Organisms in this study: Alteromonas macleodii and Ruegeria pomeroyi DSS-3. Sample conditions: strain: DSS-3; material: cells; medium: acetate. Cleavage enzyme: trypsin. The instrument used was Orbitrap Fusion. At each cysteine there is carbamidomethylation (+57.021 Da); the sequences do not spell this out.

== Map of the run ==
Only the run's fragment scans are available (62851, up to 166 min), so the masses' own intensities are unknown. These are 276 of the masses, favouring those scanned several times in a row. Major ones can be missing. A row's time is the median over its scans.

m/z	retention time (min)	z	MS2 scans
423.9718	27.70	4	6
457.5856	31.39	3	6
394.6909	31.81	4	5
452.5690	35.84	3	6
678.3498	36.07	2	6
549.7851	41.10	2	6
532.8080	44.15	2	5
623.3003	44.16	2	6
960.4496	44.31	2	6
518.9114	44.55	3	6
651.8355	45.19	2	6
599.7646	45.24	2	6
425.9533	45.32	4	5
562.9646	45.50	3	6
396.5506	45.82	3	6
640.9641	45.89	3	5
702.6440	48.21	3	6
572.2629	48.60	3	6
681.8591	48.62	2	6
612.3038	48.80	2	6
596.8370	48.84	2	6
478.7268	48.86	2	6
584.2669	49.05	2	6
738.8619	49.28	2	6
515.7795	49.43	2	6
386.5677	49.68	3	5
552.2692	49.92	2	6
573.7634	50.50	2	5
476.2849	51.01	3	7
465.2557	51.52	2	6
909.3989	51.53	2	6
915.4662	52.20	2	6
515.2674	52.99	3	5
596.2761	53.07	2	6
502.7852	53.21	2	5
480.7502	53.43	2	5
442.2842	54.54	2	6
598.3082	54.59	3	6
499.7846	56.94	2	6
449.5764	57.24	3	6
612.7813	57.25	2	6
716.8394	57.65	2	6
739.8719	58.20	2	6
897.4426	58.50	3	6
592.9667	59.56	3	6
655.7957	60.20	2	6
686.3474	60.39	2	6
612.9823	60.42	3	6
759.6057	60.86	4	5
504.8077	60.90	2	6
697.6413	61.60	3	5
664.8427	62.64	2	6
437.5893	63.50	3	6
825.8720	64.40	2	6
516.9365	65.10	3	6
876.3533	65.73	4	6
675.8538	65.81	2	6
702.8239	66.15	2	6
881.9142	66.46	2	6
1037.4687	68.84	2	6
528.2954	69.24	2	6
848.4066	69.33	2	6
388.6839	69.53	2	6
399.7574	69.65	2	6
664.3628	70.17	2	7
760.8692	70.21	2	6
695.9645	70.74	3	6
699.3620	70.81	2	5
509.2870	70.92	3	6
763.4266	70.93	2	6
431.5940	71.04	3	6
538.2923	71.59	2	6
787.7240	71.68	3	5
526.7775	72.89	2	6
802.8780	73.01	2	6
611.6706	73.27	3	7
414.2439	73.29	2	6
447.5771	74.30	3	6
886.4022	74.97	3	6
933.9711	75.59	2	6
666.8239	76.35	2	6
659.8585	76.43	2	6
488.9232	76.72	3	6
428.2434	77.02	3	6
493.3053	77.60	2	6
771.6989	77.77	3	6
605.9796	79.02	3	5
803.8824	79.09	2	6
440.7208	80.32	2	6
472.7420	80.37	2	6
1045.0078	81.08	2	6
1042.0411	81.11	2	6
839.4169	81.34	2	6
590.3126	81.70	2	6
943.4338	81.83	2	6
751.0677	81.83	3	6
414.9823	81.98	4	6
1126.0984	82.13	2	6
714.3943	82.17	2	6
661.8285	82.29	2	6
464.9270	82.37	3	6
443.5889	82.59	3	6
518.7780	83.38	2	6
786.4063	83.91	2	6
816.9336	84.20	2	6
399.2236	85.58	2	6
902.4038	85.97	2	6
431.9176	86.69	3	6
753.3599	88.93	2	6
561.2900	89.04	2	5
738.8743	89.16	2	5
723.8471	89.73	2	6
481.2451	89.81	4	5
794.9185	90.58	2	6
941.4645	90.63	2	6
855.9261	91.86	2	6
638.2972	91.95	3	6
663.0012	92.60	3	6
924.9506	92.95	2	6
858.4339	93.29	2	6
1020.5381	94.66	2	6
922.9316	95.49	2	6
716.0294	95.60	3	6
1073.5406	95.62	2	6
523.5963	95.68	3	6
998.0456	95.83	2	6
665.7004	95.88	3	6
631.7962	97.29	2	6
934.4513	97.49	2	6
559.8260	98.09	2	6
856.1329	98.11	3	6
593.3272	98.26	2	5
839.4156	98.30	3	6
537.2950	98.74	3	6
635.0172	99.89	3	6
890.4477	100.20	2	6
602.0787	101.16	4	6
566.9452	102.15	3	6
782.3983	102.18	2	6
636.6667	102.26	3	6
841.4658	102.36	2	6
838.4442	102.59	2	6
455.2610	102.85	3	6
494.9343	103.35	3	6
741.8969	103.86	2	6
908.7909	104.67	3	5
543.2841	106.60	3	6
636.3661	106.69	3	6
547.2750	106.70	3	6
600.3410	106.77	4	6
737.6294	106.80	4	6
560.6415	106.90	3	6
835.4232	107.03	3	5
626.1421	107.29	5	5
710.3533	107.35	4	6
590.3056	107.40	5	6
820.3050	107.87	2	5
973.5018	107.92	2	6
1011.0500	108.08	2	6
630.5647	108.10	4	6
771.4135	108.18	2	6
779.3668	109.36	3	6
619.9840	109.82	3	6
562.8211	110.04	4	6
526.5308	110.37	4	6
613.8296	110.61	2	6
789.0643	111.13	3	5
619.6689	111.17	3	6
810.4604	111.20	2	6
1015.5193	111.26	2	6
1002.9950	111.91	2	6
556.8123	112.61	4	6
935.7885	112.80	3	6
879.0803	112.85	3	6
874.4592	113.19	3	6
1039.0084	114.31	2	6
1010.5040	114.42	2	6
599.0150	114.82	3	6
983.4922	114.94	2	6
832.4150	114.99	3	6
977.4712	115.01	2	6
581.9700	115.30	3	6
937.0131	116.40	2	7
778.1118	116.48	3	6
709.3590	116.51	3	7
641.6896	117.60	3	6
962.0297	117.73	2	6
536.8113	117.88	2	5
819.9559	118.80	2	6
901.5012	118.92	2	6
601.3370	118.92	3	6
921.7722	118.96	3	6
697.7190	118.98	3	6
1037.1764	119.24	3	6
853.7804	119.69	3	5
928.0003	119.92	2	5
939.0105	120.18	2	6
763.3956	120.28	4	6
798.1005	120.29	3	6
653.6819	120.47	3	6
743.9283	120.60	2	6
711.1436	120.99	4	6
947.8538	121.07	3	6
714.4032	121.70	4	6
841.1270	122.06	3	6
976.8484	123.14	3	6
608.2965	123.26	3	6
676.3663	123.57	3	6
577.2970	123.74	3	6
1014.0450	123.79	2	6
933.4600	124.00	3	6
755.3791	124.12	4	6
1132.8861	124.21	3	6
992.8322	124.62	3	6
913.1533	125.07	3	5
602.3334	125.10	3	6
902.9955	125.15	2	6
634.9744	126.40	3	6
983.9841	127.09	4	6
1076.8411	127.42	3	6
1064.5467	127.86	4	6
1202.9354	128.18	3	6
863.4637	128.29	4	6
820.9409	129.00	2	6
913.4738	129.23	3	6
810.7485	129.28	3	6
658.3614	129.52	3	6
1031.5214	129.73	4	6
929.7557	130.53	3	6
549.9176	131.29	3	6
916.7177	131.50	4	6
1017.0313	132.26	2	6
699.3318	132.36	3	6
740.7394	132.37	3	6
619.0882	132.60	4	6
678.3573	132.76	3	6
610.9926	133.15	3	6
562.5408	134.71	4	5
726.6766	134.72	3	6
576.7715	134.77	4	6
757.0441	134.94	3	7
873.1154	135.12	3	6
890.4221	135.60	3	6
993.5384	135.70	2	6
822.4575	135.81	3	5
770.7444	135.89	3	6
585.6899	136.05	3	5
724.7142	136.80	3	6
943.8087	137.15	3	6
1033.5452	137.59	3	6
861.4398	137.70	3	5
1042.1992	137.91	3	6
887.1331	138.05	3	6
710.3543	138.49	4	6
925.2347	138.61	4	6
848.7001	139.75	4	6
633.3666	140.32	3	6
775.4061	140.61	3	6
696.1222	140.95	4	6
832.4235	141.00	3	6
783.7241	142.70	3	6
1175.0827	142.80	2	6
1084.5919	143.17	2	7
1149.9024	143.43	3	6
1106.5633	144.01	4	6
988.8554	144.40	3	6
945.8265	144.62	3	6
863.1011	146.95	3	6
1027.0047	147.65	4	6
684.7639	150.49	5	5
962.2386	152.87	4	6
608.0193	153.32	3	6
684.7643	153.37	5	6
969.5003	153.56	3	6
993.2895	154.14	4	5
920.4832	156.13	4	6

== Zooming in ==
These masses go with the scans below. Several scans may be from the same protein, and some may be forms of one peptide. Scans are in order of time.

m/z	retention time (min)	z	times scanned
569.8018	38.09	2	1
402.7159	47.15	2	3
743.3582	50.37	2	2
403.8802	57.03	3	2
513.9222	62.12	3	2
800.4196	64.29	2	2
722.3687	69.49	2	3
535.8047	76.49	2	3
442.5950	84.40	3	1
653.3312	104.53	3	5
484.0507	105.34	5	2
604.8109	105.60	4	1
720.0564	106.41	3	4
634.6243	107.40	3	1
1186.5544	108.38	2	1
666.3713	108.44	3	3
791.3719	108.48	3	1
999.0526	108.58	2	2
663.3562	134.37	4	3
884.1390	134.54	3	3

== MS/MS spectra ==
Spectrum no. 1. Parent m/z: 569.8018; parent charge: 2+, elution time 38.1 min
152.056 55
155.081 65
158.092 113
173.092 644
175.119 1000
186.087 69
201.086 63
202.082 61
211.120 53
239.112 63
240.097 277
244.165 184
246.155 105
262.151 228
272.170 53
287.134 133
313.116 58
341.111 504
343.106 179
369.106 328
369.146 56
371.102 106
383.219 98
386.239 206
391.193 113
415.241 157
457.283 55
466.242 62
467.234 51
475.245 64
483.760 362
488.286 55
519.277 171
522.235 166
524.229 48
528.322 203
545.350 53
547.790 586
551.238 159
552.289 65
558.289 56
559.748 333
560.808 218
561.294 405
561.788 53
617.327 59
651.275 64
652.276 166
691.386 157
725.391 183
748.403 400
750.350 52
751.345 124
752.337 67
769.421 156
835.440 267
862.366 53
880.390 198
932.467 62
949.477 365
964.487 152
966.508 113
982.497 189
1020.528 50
Call: TANSGYLTRR (almost certain, 99%)
Labelled peaks:
155.08  b2-H2O
158.09  y1-NH3
173.09  b2
175.12  y1
186.09  int(AN)
202.08  int(NS)
287.13  b3
383.22  y6(2+)
415.24  y3-NH3
475.25  y8-NH3(2+)
483.76  y8(2+)
519.28  y9(2+)
528.32  y4-NH3
545.35  y4
691.39  y5-NH3
748.40  y6-NH3
835.44  y7-NH3
949.48  y8-NH3
964.49  b9
966.51  y8
1020.53  y9-NH3

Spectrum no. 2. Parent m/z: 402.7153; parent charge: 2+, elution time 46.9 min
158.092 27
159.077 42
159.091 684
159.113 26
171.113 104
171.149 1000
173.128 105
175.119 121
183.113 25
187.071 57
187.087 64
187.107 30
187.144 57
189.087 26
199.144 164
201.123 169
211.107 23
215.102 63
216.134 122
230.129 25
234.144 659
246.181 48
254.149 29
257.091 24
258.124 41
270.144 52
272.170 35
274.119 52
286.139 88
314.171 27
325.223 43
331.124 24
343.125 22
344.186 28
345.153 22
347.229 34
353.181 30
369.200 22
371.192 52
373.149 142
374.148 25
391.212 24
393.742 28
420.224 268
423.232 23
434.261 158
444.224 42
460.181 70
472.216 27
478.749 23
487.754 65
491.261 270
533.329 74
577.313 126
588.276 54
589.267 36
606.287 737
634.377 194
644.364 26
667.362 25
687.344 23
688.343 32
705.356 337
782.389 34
Call: VVDAWSK (almost certain, 99%)
Labelled peaks:
159.08  int(DA-CO)
159.09  Imm-W
171.15  a2
187.07  int(DA)
187.11  int(VD-CO)
199.14  b2
215.10  int(VD)
216.13  y2-H2O
230.13  int(AW-CO)
234.14  y2
258.12  int(AW)
274.12  int(WS)
286.14  int(VDA)
314.17  b3
345.15  int(AWS)
353.18  y6(2+)
373.15  int(DAW)
420.22  y3
460.18  int(DAWS)
472.22  int(VDAW)
491.26  y4
588.28  y5-H2O
589.27  y5-NH3
606.29  y5
687.34  y6-H2O
705.36  y6
Probably mixed in: GLTVSTVK (2+), giving b2 171.11, y2 246.18, y3 347.23, y4 434.26, y5 533.33, y6 634.38

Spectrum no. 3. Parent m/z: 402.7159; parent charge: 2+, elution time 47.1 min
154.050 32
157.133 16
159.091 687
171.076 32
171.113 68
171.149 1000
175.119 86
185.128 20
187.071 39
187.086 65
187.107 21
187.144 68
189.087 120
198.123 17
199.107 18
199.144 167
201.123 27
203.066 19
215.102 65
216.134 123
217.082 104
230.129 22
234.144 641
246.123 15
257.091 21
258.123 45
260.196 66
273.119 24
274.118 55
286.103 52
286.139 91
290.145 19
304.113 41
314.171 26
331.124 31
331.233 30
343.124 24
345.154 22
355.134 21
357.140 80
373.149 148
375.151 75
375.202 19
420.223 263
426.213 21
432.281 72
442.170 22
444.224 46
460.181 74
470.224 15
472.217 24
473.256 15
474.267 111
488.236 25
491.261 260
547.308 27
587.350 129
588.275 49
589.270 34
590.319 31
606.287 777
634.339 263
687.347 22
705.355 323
The same precursor as scan 2 and at about the same time. Shared peaks include that scan's b2, b3, y2, y3, y4, y5 and y6.
Call: VVDAWSK (almost certain, 99%)
Labelled peaks:
159.09  Imm-W
171.15  a2
187.07  int(DA)
187.11  int(VD-CO)
199.14  b2
215.10  int(VD)
216.13  y2-H2O
230.13  int(AW-CO)
234.14  y2
246.12  int(WS-CO)
258.12  int(AW)
274.12  int(WS)
286.14  int(VDA)
314.17  b3
345.15  int(AWS)
373.15  int(DAW)
420.22  y3
460.18  int(DAWS)
472.22  int(VDAW)
491.26  y4
588.28  y5-H2O
606.29  y5
687.35  y6-H2O
705.36  y6

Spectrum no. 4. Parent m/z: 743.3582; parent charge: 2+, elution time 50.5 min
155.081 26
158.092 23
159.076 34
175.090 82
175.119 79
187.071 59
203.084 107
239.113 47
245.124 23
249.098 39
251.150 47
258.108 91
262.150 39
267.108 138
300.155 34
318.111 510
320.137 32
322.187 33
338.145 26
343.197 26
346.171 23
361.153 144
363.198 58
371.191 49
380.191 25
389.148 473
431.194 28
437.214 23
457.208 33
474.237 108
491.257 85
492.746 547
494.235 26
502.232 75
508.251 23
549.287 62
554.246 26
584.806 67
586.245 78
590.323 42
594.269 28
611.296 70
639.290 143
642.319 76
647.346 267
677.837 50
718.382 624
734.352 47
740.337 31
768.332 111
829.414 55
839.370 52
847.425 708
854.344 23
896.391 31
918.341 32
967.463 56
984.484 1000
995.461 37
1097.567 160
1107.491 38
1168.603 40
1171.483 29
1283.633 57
Call: MADAIHEAGVQTSR (almost certain, 99%)
Labelled peaks:
158.09  y1-NH3
159.08  int(AD-CO)
175.09  a2
175.12  y1
187.07  int(AD)
203.08  b2
239.11  int(HE-CO)
245.12  y2-NH3
249.10  int(HE-H2O)
251.15  int(IH)
258.11  int(ADA)
262.15  y2
267.11  int(HE)
300.16  int(DAI)
318.11  b3
320.14  int(HEA-H2O)
322.19  int(AIH)
338.15  int(HEA)
346.17  y3-NH3
361.15  a4
363.20  y3
371.19  int(ADAI)
380.19  int(IHE)
389.15  b4
437.21  int(DAIH)
474.24  a5
491.26  y4
492.75  y9(2+)
502.23  b5
549.29  y10(2+)
584.81  y11(2+)
590.32  y5
611.30  a6
639.29  b6
642.32  y12(2+)
647.35  y6
677.84  y13(2+)
718.38  y7
734.35  precursor-H2O(2+)
740.34  a7
768.33  b7
829.41  y8-H2O
839.37  b8
847.43  y8
896.39  b9
967.46  y9-NH3
984.48  y9
995.46  b10
1097.57  y10
1168.60  y11
1283.63  y12

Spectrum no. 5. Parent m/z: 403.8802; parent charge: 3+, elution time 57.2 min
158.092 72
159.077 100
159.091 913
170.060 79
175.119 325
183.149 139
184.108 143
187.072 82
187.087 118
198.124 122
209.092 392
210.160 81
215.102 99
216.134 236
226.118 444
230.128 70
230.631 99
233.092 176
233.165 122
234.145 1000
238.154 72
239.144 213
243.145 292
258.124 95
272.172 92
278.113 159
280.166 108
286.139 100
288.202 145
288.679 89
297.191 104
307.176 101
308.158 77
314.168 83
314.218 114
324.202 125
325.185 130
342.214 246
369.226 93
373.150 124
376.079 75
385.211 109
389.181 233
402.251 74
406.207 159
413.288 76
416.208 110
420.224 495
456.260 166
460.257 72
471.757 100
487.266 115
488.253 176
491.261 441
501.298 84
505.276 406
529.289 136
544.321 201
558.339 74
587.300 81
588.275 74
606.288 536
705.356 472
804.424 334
Compared with scan 3, the neutral mass is about 405.20 Da heavier. Shared peaks include scan 3's y2, y3, y4, y5 and y6.
Call: YNKVVDAWSK (almost certain, 99%)
Labelled peaks:
159.08  int(DA-CO)
159.09  Imm-W
187.07  int(DA)
215.10  int(VD)
216.13  y2-H2O
230.13  int(AW-CO)
234.15  y2
243.15  int(NK)
258.12  int(AW)
278.11  b2
286.14  int(VDA)
314.17  int(VVD)
342.21  int(NKV)
373.15  int(DAW)
389.18  b3-NH3
406.21  b3
420.22  y3
487.27  b4-H2O
488.25  b4-NH3
491.26  y4
505.28  b4
588.28  y5-H2O
606.29  y5
705.36  y6
804.42  y7

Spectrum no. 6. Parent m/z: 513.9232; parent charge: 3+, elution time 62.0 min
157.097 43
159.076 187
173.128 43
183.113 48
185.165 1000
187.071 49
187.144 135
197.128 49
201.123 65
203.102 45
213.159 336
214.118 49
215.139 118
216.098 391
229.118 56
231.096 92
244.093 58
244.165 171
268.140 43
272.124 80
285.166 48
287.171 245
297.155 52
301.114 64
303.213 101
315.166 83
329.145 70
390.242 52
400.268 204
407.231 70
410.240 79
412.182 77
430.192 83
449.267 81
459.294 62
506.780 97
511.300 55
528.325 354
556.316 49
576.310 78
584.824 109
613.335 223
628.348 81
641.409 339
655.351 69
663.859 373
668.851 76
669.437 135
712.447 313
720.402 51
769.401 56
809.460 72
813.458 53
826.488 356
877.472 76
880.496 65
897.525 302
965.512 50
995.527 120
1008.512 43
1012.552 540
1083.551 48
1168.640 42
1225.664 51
Call: VTEAMMSTISADKR (highly likely, 90%)
Labelled peaks:
173.13  a2
183.11  b2-H2O
201.12  b2
303.21  y2
576.31  y5
877.47  y8
1008.51  y9
Probably mixed in: VLTGGVDANALQRPK (3+), giving b2 213.16, y2 244.17, y3 400.27, y4 528.33, y5 641.41, y6 712.45, y7 826.49, y8 897.53, y9 1012.55, y11 1168.64, y12 1225.66

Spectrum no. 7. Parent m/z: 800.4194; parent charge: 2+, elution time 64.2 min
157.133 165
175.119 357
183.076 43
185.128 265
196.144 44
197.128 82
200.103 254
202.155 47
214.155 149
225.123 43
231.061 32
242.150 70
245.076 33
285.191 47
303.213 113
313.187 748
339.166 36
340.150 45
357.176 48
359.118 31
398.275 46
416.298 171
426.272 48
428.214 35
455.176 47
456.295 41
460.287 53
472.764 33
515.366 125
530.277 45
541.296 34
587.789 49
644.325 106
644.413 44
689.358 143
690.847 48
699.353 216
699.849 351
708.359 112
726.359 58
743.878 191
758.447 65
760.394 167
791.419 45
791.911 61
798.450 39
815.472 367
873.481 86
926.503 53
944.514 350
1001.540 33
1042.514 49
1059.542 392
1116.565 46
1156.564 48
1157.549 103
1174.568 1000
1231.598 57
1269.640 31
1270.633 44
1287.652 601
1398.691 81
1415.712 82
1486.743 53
Call: IAQIDDEGNEVLKR (almost certain, 99%)
Labelled peaks:
157.13  a2
175.12  y1
185.13  b2
200.10  int(AQ)
214.16  int(QI-CO)
231.06  int(DD)
242.15  int(QI)
245.08  int(DE)
285.19  a3
303.21  y2
313.19  b3
357.18  int(QID)
398.28  a4
416.30  y3
426.27  b4
428.21  int(AQID)
472.76  y8(2+)
515.37  y4
530.28  y9(2+)
541.30  b5
587.79  y10(2+)
644.33  y11(2+)
644.41  y5
699.35  y12-H2O(2+)
699.85  y12-NH3(2+)
708.36  y12(2+)
743.88  y13(2+)
758.45  y6
791.42  precursor-H2O(2+)
791.91  precursor-NH3(2+)
798.45  y7-NH3
815.47  y7
926.50  y8-H2O
944.51  y8
1042.51  y9-NH3
1059.54  y9
1156.56  y10-H2O
1157.55  y10-NH3
1174.57  y10
1269.64  y11-H2O
1270.63  y11-NH3
1287.65  y11
1398.69  y12-NH3
1415.71  y12
1486.74  y13
Probably mixed in: IEQDDQLAGGDTALR (2+), giving y4 460.29, y7 689.36, y8 760.39, y9 873.48, y10 1001.54, y11 1116.57, y12 1231.60

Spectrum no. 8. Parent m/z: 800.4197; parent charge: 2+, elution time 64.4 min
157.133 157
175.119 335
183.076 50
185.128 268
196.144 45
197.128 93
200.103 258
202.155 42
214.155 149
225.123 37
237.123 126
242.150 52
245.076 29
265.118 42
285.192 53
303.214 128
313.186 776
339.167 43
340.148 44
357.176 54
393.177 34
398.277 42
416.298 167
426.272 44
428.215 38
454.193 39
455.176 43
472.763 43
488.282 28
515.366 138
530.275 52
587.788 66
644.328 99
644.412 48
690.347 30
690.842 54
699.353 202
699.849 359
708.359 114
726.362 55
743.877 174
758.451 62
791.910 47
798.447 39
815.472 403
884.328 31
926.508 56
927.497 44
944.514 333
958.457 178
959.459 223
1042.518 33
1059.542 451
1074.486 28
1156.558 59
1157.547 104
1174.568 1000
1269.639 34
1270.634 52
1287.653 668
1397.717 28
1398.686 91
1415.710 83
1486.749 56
The same precursor as scan 7 and at about the same time. The peaks in common include scan 7's y10, y10(2+), y11, y11(2+), y12, y12(2+), y13 and y13(2+).
Call: IAQIDDEGNEVLKR (almost certain, 99%)
Labelled peaks:
157.13  a2
175.12  y1
185.13  b2
200.10  int(AQ)
214.16  int(QI-CO)
242.15  int(QI)
245.08  int(DE)
285.19  a3
303.21  y2
313.19  b3
357.18  int(QID)
398.28  a4
416.30  y3
426.27  b4
428.22  int(AQID)
472.76  y8(2+)
515.37  y4
530.28  y9(2+)
587.79  y10(2+)
644.33  y11(2+)
644.41  y5
699.35  y12-H2O(2+)
699.85  y12-NH3(2+)
708.36  y12(2+)
743.88  y13(2+)
758.45  y6
791.91  precursor-NH3(2+)
798.45  y7-NH3
815.47  y7
926.51  y8-H2O
927.50  y8-NH3
944.51  y8
1042.52  y9-NH3
1059.54  y9
1156.56  y10-H2O
1157.55  y10-NH3
1174.57  y10
1269.64  y11-H2O
1270.63  y11-NH3
1287.65  y11
1398.69  y12-NH3
1415.71  y12
1486.75  y13

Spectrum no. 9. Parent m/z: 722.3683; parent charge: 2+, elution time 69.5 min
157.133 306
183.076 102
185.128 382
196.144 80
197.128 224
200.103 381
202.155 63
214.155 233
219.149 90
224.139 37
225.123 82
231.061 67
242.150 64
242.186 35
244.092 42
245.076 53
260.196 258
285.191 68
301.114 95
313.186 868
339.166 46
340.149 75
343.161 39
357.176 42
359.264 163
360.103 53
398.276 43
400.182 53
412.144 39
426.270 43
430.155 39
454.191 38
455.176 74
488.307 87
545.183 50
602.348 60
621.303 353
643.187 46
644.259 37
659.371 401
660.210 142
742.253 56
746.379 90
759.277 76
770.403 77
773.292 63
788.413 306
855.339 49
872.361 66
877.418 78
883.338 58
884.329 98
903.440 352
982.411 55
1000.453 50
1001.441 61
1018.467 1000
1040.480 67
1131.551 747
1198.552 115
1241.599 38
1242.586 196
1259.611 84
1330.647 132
Relative to scan 7, the neutral mass is about 156.10 Da lighter. Recurring here: that scan's b2, b3 and b4. Moved by the same mass: that scan's y3 to 260.20 (y2 here), y4 to 359.26 (y3 here), y5 to 488.31 (y4 here), y6 to 602.35 (y5 here), y7 to 659.37 (y6 here).
Call: IAQIDDEGNEVLK (almost certain, 99%)
Labelled peaks:
157.13  a2
185.13  b2
200.10  int(AQ)
214.16  int(QI-CO)
231.06  int(DD)
242.15  int(QI)
242.19  y2-H2O
244.09  int(NE)
245.08  int(DE)
260.20  y2
285.19  a3
301.11  int(EGN)
313.19  b3
343.16  int(NEV)
357.18  int(QID)
359.26  y3
360.10  int(DDE)
398.28  a4
400.18  int(GNEV)
426.27  b4
430.16  int(EGNE)
488.31  y4
602.35  y5
621.30  y11-H2O(2+)
659.37  y6
770.40  y7-H2O
788.41  y7
903.44  y8
1000.45  y9-H2O
1001.44  y9-NH3
1018.47  y9
1131.55  y10
1241.60  y11-H2O
1242.59  y11-NH3
1259.61  y11
1330.65  y12
Probably mixed in: FVGTYMGSAEVQR (2+), giving y7 746.38, y8 877.42, y9 1040.48, y11 1198.55

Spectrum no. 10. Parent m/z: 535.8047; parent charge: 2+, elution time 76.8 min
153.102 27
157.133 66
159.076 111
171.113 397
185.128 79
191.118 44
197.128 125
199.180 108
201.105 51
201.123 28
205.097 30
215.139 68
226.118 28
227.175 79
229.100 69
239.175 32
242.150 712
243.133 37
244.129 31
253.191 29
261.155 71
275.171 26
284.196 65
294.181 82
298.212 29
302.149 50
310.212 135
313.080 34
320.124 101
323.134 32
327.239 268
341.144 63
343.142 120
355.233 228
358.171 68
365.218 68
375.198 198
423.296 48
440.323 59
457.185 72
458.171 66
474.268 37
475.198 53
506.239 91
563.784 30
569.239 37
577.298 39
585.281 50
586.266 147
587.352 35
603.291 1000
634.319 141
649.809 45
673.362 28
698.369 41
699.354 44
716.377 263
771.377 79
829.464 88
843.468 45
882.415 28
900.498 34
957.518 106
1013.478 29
Call: LGALLPMNNK (almost certain, 99%)
Labelled peaks:
153.10  b2-H2O
157.13  int(AL-CO)
171.11  b2
185.13  int(AL)
199.18  int(LL-CO)
201.11  int(PM-CO)
227.18  int(LL)
229.10  int(PM)
242.15  b3
244.13  y2-NH3
261.16  y2
298.21  int(ALL)
302.15  y5(2+)
327.24  a4
343.14  int(PMN)
355.23  b4
358.17  y3-NH3
375.20  y3
457.19  int(PMNN)
506.24  y4
586.27  y5-NH3
603.29  y5
699.35  y6-NH3
716.38  y6
829.46  y7
900.50  y8
957.52  y9
Probably mixed in: SAFGDLNQHGPDAFK (3+), giving b2 159.08, y2 294.18, y3 365.22, y5 577.30, y6 634.32, y7 771.38, y9 1013.48

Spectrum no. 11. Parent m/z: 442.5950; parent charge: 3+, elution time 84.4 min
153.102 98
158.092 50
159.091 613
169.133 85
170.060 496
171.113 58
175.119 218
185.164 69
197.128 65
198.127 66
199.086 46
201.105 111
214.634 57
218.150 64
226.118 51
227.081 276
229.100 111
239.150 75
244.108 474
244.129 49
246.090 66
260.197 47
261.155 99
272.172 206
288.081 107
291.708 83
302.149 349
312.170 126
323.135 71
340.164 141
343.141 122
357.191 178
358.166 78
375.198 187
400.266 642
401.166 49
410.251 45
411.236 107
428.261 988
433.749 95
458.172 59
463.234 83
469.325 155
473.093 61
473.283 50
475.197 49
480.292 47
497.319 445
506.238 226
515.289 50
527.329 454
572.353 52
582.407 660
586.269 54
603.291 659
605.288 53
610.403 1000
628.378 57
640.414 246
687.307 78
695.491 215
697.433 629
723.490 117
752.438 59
Relative to scan 10, the neutral mass is about 255.17 Da heavier. Recurring here: that scan's y2, y3, y4, y5 and y5(2+). Moved by the same mass: that scan's b3 to 497.32 (b5 here), b4 to 610.40 (b6 here).
Call: VRLGALLPMNNK (almost certain, 99%)
Labelled peaks:
239.15  b2-NH3
244.13  y2-NH3
261.16  y2
302.15  y5(2+)
343.14  int(PMN)
375.20  y3
469.33  a5
480.29  b5-NH3
497.32  b5
506.24  y4
582.41  a6
586.27  y5-NH3
603.29  y5
610.40  b6
695.49  a7
723.49  b7

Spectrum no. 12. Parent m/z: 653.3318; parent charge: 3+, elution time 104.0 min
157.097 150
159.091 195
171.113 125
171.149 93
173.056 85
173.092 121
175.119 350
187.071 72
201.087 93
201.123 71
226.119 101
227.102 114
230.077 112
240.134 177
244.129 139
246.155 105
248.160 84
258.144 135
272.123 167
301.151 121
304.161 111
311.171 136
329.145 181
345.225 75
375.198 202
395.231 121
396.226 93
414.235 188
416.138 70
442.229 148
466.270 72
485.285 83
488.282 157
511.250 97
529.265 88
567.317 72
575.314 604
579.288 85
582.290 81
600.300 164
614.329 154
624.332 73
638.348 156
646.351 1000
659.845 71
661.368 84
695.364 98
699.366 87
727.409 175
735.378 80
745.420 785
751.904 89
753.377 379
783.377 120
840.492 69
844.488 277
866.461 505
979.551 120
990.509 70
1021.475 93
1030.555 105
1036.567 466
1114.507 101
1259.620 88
Call: GVTAEAAVNDGEVVASLAER (almost certain, 99%)
Labelled peaks:
157.10  b2
171.11  int(AV)
173.06  int(DG)
173.09  int(TA)
175.12  y1
187.07  int(GE)
201.09  int(AE)
201.12  int(VT)
230.08  int(ND)
240.13  b3-H2O
258.14  b3
272.12  int(AEA)
304.16  y2
311.17  b4-H2O
329.15  int(VND)
375.20  y3
414.24  y8-NH3(2+)
416.14  int(NDGE)
488.28  y4
511.25  b6-H2O
529.27  b6
575.31  y5
582.29  b7-H2O
600.30  b7
646.35  y6
699.37  b8
727.41  y7-H2O
745.42  y7
844.49  y8
1030.56  y10
1114.51  b12
1259.62  y12

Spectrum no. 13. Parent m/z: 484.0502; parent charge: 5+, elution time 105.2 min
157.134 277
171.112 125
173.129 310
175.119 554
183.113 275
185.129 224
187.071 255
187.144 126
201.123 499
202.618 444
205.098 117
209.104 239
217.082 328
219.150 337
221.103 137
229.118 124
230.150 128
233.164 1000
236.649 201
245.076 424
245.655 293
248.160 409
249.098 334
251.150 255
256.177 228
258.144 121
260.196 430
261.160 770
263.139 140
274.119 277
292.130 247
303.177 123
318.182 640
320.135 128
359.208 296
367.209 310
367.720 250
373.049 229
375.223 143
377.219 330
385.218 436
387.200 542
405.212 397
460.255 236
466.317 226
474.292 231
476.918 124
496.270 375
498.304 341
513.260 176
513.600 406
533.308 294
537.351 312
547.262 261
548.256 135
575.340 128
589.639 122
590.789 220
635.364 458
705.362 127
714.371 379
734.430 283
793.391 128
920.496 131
Call: IFGSIDEVQHALDAGEVHLHTK (almost certain, 99%)
Labelled peaks:
157.13  int(AL-CO)
173.13  int(SI-CO)
183.11  int(SI-H2O)
185.13  int(AL)
187.07  int(DA)
201.12  int(SI)
205.10  int(FG)
209.10  int(HA)
217.08  int(DE-CO)
229.12  int(ID)
230.15  y2-H2O
233.16  a2
245.08  int(DE)
248.16  y2
251.15  int(HL)
258.14  int(GSI)
261.16  b2
274.12  int(FGS-H2O)
292.13  int(FGS)
318.18  b3
359.21  y6-NH3(2+)
367.21  y3-H2O
367.72  y6(2+)
377.22  a4
385.22  y3
387.20  b4-H2O
405.21  b4
496.27  y9(2+)
498.30  y4
590.79  b11-NH3(2+)
635.36  y5
705.36  y13-H2O(2+)
714.37  y13(2+)
734.43  y6
920.50  y8

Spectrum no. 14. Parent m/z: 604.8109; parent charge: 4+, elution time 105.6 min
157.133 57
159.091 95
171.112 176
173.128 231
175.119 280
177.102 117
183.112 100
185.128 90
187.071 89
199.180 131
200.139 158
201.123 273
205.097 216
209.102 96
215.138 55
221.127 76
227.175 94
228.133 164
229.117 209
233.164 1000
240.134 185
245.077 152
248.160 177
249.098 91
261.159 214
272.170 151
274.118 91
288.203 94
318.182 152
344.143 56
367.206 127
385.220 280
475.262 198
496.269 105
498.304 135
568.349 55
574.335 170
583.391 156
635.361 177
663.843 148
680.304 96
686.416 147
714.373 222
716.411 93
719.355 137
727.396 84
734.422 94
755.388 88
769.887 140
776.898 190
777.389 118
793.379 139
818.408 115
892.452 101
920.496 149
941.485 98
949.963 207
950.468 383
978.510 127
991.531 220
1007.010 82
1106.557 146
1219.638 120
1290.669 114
Same neutral mass as scan 13, at another charge and at about the same time. The peaks in common include that scan's y2, y3, y4, y5, y6, y8, y9(2+) and y13(2+).
Call: IFGSIDEVQHALDAGEVHLHTK (almost certain, 99%)
Labelled peaks:
157.13  int(AL-CO)
173.13  int(SI-CO)
177.10  int(FG-CO)
183.11  int(SI-H2O)
185.13  int(AL)
187.07  int(DA)
200.14  int(VQ-CO)
201.12  int(SI)
205.10  int(FG)
209.10  int(HA)
228.13  int(VQ)
229.12  int(ID)
233.16  a2
245.08  int(DE)
248.16  y2
261.16  b2
318.18  b3
344.14  int(DEV)
367.21  y3-H2O
385.22  y3
496.27  y9(2+)
498.30  y4
635.36  y5
714.37  y13(2+)
716.41  y6-H2O
719.36  y20(3+)
734.42  y6
769.89  y14-NH3(2+)
777.39  b15(2+)
892.45  y16(2+)
920.50  y8
949.96  y17(2+)
950.47  y17(2+) 13C
991.53  y9
1106.56  y10
1219.64  y11
1290.67  y12

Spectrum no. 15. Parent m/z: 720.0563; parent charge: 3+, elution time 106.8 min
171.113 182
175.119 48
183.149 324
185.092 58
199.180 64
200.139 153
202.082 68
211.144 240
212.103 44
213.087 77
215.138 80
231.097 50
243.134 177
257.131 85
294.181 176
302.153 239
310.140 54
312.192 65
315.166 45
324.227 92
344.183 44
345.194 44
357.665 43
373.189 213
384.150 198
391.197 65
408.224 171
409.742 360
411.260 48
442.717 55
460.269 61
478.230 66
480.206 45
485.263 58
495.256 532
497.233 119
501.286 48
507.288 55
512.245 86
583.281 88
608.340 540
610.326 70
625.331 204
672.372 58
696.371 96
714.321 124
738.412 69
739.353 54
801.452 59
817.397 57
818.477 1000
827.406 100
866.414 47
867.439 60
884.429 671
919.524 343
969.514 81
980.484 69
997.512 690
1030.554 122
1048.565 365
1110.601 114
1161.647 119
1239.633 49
Call: GLMAKPNGDIIETPIISNFK (almost certain, 99%)
Labelled peaks:
171.11  b2
183.15  int(PI-CO)
200.14  int(AK)
202.08  int(SN)
211.14  int(PI)
212.10  int(PN)
213.09  int(ET-H2O)
215.14  int(IE-CO)
231.10  int(ET)
243.13  int(IE)
294.18  y2
302.15  b3
312.19  int(TPI)
315.17  int(ISN)
324.23  int(PII)
344.18  int(IET)
345.19  a4
373.19  b4
384.15  int(PNGD)
391.20  y3-NH3
408.22  y3
409.74  y7(2+)
411.26  int(PIIS)
442.72  b9(2+)
460.27  y8(2+)
478.23  y4-NH3
495.26  y4
497.23  int(PNGDI)
501.29  b5
608.34  y5
672.37  int(PIISNF)
801.45  y7-NH3
818.48  y7
866.41  b9-H2O
884.43  b9
919.52  y8
969.51  a10
980.48  b10-NH3
997.51  b10
1030.55  y9-H2O
1048.57  y9
1110.60  b11
1161.65  y10
1239.63  b12

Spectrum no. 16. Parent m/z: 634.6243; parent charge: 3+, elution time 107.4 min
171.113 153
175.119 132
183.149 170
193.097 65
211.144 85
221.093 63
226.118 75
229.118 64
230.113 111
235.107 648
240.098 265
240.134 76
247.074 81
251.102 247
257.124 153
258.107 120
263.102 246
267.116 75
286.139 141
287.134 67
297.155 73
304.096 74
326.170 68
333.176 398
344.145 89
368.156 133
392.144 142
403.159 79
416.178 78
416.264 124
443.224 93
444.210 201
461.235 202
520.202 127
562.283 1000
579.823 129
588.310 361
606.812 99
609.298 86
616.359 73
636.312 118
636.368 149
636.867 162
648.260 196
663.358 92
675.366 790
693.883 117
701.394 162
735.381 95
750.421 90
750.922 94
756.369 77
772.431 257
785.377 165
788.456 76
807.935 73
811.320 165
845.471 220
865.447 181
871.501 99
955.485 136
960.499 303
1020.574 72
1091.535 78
Call: DFEQQYMDGLITQGEK (almost certain, 99%)
Labelled peaks:
171.11  int(GL)
230.11  int(TQ)
235.11  a2
240.10  int(EQ-H2O)
247.07  int(MD)
257.12  int(QQ)
258.11  int(EQ)
263.10  b2
286.14  int(DGL)
287.13  int(TQG)
304.10  int(MDG)
333.18  y3
392.14  b3
416.18  int(TQGE)
443.22  y4-H2O
444.21  y4-NH3
461.24  y4
520.20  b4
562.28  y5
648.26  b5
675.37  y6
788.46  y7
811.32  b6
845.47  y8
960.50  y9
1091.54  y10
Probably mixed in: RAVDDLDLGPLVGTAMTR (3+), giving y1 175.12, y6 636.31, y7 735.38, b7 785.38, b9 955.49

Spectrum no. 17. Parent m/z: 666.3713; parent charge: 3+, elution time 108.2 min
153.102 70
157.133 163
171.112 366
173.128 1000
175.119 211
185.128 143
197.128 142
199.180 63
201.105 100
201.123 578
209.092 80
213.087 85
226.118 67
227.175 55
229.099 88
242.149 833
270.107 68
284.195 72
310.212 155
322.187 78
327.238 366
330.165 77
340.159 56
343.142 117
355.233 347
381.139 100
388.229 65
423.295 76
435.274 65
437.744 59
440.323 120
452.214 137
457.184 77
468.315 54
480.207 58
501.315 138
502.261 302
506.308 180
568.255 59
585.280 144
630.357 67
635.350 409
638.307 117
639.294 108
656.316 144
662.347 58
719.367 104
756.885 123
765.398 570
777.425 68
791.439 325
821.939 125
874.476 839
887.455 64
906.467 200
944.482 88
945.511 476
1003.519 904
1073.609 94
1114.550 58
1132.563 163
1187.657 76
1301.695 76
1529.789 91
Relative to scan 10, this peptide measures about 926.50 Da heavier. Shared peaks include scan 10's b2, b3 and b4. Moved by the same mass, divided by the ion's charge: that scan's y2 to 1187.66 (y10 here), y3 to 1301.70 (y11 here), y5 to 1529.79 (y13 here), y5(2+) to 765.40 (y13(2+) here).
Call: LGALLPMNNKAPFELVNR (almost certain, 99%)
Labelled peaks:
153.10  b2-H2O
171.11  b2
175.12  y1
242.15  b3
327.24  a4
343.14  int(PMN)
355.23  b4
388.23  y3
437.74  y7(2+)
440.32  a5
457.18  int(PMNN)
468.32  b5
501.32  y4
585.28  int(PMNNK)
630.36  y5
656.32  int(PMNNKA)
756.89  y13-NH3(2+)
765.40  y13(2+)
777.43  y6
821.94  y14(2+)
874.48  y7
945.51  y8
1073.61  y9
1187.66  y10
1301.70  y11
1529.79  y13

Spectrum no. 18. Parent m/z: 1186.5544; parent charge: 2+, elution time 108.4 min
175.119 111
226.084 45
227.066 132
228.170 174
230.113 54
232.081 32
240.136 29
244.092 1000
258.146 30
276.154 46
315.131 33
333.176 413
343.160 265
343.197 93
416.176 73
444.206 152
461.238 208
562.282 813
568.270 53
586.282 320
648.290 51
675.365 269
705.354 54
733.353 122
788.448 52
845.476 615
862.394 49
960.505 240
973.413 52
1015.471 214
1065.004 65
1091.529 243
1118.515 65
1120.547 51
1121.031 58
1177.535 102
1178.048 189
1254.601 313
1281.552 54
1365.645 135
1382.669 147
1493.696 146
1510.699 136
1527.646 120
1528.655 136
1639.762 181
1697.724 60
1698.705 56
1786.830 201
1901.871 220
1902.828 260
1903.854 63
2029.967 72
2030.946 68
Compared with scan 16, this peptide measures about 470.24 Da heavier. Shared peaks include that scan's y3, y4, y5, y6, y7, y8, y9 and y10. Shifted by that mass: scan 16's b2 to 733.35 (b6 here), b3 to 862.39 (b7 here), b5 to 1118.52 (b9 here), b6 to 1281.55 (b10 here).
Call: DQVKDFEQQYMDGLITQGEK (almost certain, 99%)
Labelled peaks:
226.08  b2-H2O
227.07  b2-NH3
228.17  int(VK)
230.11  int(TQ)
244.09  b2
258.15  y2-H2O
276.15  y2
315.13  int(QGE)
333.18  y3
343.16  b3
343.20  int(VKD)
416.18  int(TQGE)
444.21  y4-NH3
461.24  y4
562.28  y5
568.27  b5-H2O
586.28  b5
675.37  y6
705.35  a6
733.35  b6
788.45  y7
845.48  y8
862.39  b7
960.51  y9
973.41  b8-NH3
1015.47  y17(2+)
1065.00  y18(2+)
1091.53  y10
1118.52  b9
1120.55  y19-NH3(2+)
1177.54  precursor-H2O(2+)
1178.05  precursor-NH3(2+)
1254.60  y11
1281.55  b10
1365.65  y12-NH3
1382.67  y12
1493.70  y13-NH3
1510.70  y13
1527.65  b12
1528.66  b12 13C
1639.76  y14
1697.72  b14
1786.83  y15
1901.87  y16
2029.97  y17

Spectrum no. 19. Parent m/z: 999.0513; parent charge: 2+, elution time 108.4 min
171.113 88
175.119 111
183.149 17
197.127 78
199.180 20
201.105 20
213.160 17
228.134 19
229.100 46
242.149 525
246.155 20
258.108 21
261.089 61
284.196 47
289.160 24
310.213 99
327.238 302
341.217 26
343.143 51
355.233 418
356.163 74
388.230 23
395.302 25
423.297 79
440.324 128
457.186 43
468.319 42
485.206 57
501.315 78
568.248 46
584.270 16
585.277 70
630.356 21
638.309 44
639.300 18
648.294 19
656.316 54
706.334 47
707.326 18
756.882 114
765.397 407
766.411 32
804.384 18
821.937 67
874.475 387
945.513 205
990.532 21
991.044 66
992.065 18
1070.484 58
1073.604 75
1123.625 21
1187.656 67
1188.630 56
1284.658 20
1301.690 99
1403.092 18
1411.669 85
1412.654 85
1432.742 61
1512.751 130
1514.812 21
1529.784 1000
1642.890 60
The same neutral mass as scan 17, in a different charge state and at about the same time. Recurring here: scan 17's y7, y8, y9, y10, y11, y13, y13(2+) and y14(2+).
Call: LGALLPMNNKAPFELVNR (almost certain, 99%)
Labelled peaks:
171.11  b2
175.12  y1
201.11  int(PM-CO)
213.16  int(LV)
229.10  int(PM)
242.15  b3
289.16  y2
327.24  a4
343.14  int(PMN)
355.23  b4
388.23  y3
440.32  a5
457.19  int(PMNN)
468.32  b5
501.32  y4
585.28  int(PMNNK)
630.36  y5
656.32  int(PMNNKA)
756.88  y13-NH3(2+)
765.40  y13(2+)
821.94  y14(2+)
874.48  y7
945.51  y8
990.53  precursor-NH3(2+)
1073.60  y9
1123.63  b11
1187.66  y10
1284.66  y11-NH3
1301.69  y11
1432.74  y12
1512.75  y13-NH3
1529.78  y13
1642.89  y14

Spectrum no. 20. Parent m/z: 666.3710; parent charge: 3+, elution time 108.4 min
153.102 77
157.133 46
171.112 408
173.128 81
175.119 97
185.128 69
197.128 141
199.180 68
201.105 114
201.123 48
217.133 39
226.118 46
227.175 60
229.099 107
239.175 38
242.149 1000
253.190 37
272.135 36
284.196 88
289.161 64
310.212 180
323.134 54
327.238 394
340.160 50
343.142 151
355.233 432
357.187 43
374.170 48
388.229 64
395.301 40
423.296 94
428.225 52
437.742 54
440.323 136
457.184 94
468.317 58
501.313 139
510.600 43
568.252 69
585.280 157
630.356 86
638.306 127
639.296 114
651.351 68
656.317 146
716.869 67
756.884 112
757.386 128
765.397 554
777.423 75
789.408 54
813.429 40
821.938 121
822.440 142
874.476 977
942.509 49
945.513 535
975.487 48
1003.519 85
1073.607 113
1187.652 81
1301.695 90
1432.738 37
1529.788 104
Same precursor as scan 17 and at about the same time. The peaks in common include that scan's y7(2+), y8, y9, y10, y11, y13, y13(2+) and y14(2+).
Call: LGALLPMNNKAPFELVNR (almost certain, 99%)
Labelled peaks:
153.10  b2-H2O
157.13  int(AL-CO)
171.11  b2
175.12  y1
185.13  int(AL)
199.18  int(LL-CO)
201.11  int(PM-CO)
227.18  int(LL)
229.10  int(PM)
242.15  b3
272.14  y2-NH3
289.16  y2
327.24  a4
343.14  int(PMN)
355.23  b4
357.19  int(NNK)
374.17  int(PFE)
388.23  y3
428.23  int(NNKA)
437.74  y7(2+)
440.32  a5
457.18  int(PMNN)
468.32  b5
501.31  y4
585.28  int(PMNNK)
630.36  y5
651.35  y11(2+)
656.32  int(PMNNKA)
716.87  y12(2+)
756.88  y13-NH3(2+)
757.39  y13-NH3(2+) 13C
765.40  y13(2+)
777.42  y6
813.43  y14-NH3(2+)
821.94  y14(2+)
822.44  y14(2+) 13C
874.48  y7
942.51  y17(2+)
945.51  y8
1073.61  y9
1187.65  y10
1301.70  y11
1432.74  y12
1529.79  y13

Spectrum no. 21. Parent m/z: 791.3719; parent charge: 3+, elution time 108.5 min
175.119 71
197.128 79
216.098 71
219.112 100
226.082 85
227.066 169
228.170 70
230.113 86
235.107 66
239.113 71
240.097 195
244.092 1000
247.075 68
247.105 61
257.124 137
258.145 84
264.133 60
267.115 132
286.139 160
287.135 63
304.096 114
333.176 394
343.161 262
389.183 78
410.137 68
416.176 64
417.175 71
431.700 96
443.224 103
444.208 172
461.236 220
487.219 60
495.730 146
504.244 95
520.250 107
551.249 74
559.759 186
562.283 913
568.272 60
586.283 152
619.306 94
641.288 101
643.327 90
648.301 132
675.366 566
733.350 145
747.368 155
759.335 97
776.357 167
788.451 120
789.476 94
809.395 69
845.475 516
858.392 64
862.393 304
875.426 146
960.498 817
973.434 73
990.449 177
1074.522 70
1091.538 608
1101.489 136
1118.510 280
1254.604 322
The same neutral mass as scan 18, at another charge and at about the same time. Shared peaks include that scan's y4, y5, y6, y7, y8, y9, y10 and y11.
Call: DQVKDFEQQYMDGLITQGEK (almost certain, 99%)
Labelled peaks:
216.10  a2
226.08  b2-H2O
227.07  b2-NH3
228.17  int(VK)
230.11  int(TQ)
244.09  b2
247.08  int(MD)
257.12  int(QQ)
258.15  y2-H2O
286.14  int(DGL)
287.14  int(TQG)
304.10  int(MDG)
333.18  y3
343.16  b3
410.14  int(YMD)
416.18  int(TQGE)
431.70  b7(2+)
443.22  y4-H2O
444.21  y4-NH3
461.24  y4
487.22  b8-NH3(2+)
495.73  b8(2+)
551.25  b9-NH3(2+)
559.76  b9(2+)
562.28  y5
568.27  b5-H2O
586.28  b5
641.29  b10(2+)
675.37  y6
733.35  b6
788.45  y7
845.48  y8
862.39  b7
960.50  y9
973.43  b8-NH3
990.45  b8
1091.54  y10
1101.49  b9-NH3
1118.51  b9
1254.60  y11

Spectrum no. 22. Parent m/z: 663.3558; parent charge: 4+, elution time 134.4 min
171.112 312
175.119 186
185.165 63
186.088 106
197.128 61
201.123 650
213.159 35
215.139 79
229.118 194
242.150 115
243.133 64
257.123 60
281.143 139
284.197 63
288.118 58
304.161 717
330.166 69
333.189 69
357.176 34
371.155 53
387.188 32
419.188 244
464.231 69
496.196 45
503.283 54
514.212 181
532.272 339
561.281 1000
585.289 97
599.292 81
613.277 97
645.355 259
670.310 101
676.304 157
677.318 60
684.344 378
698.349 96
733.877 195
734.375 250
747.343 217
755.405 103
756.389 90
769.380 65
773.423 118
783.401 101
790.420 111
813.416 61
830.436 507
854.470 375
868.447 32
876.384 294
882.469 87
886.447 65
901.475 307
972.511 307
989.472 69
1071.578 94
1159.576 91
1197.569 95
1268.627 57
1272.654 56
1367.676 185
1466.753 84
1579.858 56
Call: VAADDILRPGTEEVLVAAGQLIDER (almost certain, 99%)
Labelled peaks:
171.11  b2
175.12  y1
185.17  int(VL-CO)
186.09  int(GQ)
213.16  int(VL)
242.15  b3
257.12  int(AGQ)
284.20  int(LVA)
288.12  int(GTE)
304.16  y2
357.18  b4
419.19  y3
514.21  int(PGTEE)
532.27  y4
585.29  b6
645.36  y5
684.34  b13(2+)
733.88  b14(2+)
734.38  b14(2+) 13C
755.41  y6-H2O
756.39  y6-NH3
790.42  b15(2+)
813.42  y7-NH3
830.44  y7
854.47  b8
901.48  y8
972.51  y9
1071.58  y10
1367.68  b13
1466.75  b14
Probably mixed in: DITGETVLGLIEADPMTGR (3+), giving b2 229.12, b3 330.17, y3 333.19, b4 387.19, y4 464.23, y5 561.28, y6 676.30, y7 747.34, y8 876.38, b9 886.45, y9 989.47, y11 1159.58, y12 1272.65

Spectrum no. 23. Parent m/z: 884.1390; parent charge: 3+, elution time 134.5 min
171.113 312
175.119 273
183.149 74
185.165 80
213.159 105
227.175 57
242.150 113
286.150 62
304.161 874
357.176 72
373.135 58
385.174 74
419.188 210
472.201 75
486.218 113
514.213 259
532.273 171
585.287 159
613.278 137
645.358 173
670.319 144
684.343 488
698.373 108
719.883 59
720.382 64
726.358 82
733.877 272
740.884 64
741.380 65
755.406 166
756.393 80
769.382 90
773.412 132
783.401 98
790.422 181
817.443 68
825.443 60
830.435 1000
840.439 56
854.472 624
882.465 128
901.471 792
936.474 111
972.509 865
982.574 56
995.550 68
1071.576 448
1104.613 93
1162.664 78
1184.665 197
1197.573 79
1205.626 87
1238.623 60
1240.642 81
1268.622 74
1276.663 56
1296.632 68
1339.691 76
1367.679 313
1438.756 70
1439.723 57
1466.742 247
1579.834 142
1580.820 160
Same neutral mass as scan 22, at another charge and at about the same time. Recurring here: that scan's y2, y3, y4, y5, y7, y8, y9 and y10.
Call: VAADDILRPGTEEVLVAAGQLIDER (almost certain, 99%)
Labelled peaks:
171.11  b2
175.12  y1
185.17  int(VL-CO)
213.16  int(VL)
227.18  int(IL)
242.15  b3
286.15  y2-H2O
304.16  y2
357.18  b4
373.14  int(AADD)
385.17  int(PGTE)
419.19  y3
472.20  b5
514.21  int(PGTEE)
532.27  y4
585.29  b6
613.28  int(PGTEEV)
645.36  y5
684.34  b13(2+)
698.37  b7
733.88  b14(2+)
755.41  y6-H2O
756.39  y6-NH3
773.41  y6
790.42  b15(2+)
830.44  y7
854.47  b8
901.47  y8
972.51  y9
1071.58  y10
1184.67  y11
1240.64  y23(2+)
1339.69  a13
1367.68  b13
1438.76  a14
1466.74  b14
1579.83  b15

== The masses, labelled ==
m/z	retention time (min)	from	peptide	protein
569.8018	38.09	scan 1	TANSGYLTRR	rpoC
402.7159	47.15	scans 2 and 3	VVDAWSK	rpoC
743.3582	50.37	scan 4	MADAIHEAGVQTSR	rpoC
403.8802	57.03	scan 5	YNKVVDAWSK	rpoC
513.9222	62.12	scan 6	VTEAMMSTISADKR	rpoC
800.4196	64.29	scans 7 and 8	IAQIDDEGNEVLKR	rpoC
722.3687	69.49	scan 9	IAQIDDEGNEVLK	rpoC
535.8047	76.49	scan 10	LGALLPMNNK	rpoC
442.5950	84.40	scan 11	VRLGALLPMNNK	rpoC
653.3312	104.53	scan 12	GVTAEAAVNDGEVVASLAER	rpoC
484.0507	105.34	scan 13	IFGSIDEVQHALDAGEVHLHTK	rpoC
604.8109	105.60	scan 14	IFGSIDEVQHALDAGEVHLHTK	rpoC
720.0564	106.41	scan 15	GLMAKPNGDIIETPIISNFK	rpoC
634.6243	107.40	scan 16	DFEQQYMDGLITQGEK	rpoC
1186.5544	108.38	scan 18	DQVKDFEQQYMDGLITQGEK	rpoC
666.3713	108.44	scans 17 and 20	LGALLPMNNKAPFELVNR	rpoC
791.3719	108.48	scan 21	DQVKDFEQQYMDGLITQGEK	rpoC
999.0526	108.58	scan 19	LGALLPMNNKAPFELVNR	rpoC
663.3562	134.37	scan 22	VAADDILRPGTEEVLVAAGQLIDER	rpoC
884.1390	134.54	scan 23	VAADDILRPGTEEVLVAAGQLIDER	rpoC

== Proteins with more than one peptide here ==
- Scans 1, 2, 3, 4, 5, 6, 7, 8, 9, 10, 11, 12, 13, 14, 15, 16, 17, 18, 19, 20, 21, 22 and 23: 16 peptides of DNA-directed RNA polymerase subunit beta' (rpoC, Q5LMQ6). These scans cover residues 529-550, 555-568, 576-595, 660-689, 694-707, 742-761, 787-796, 816-835 and 840-878 of its 1413 residues.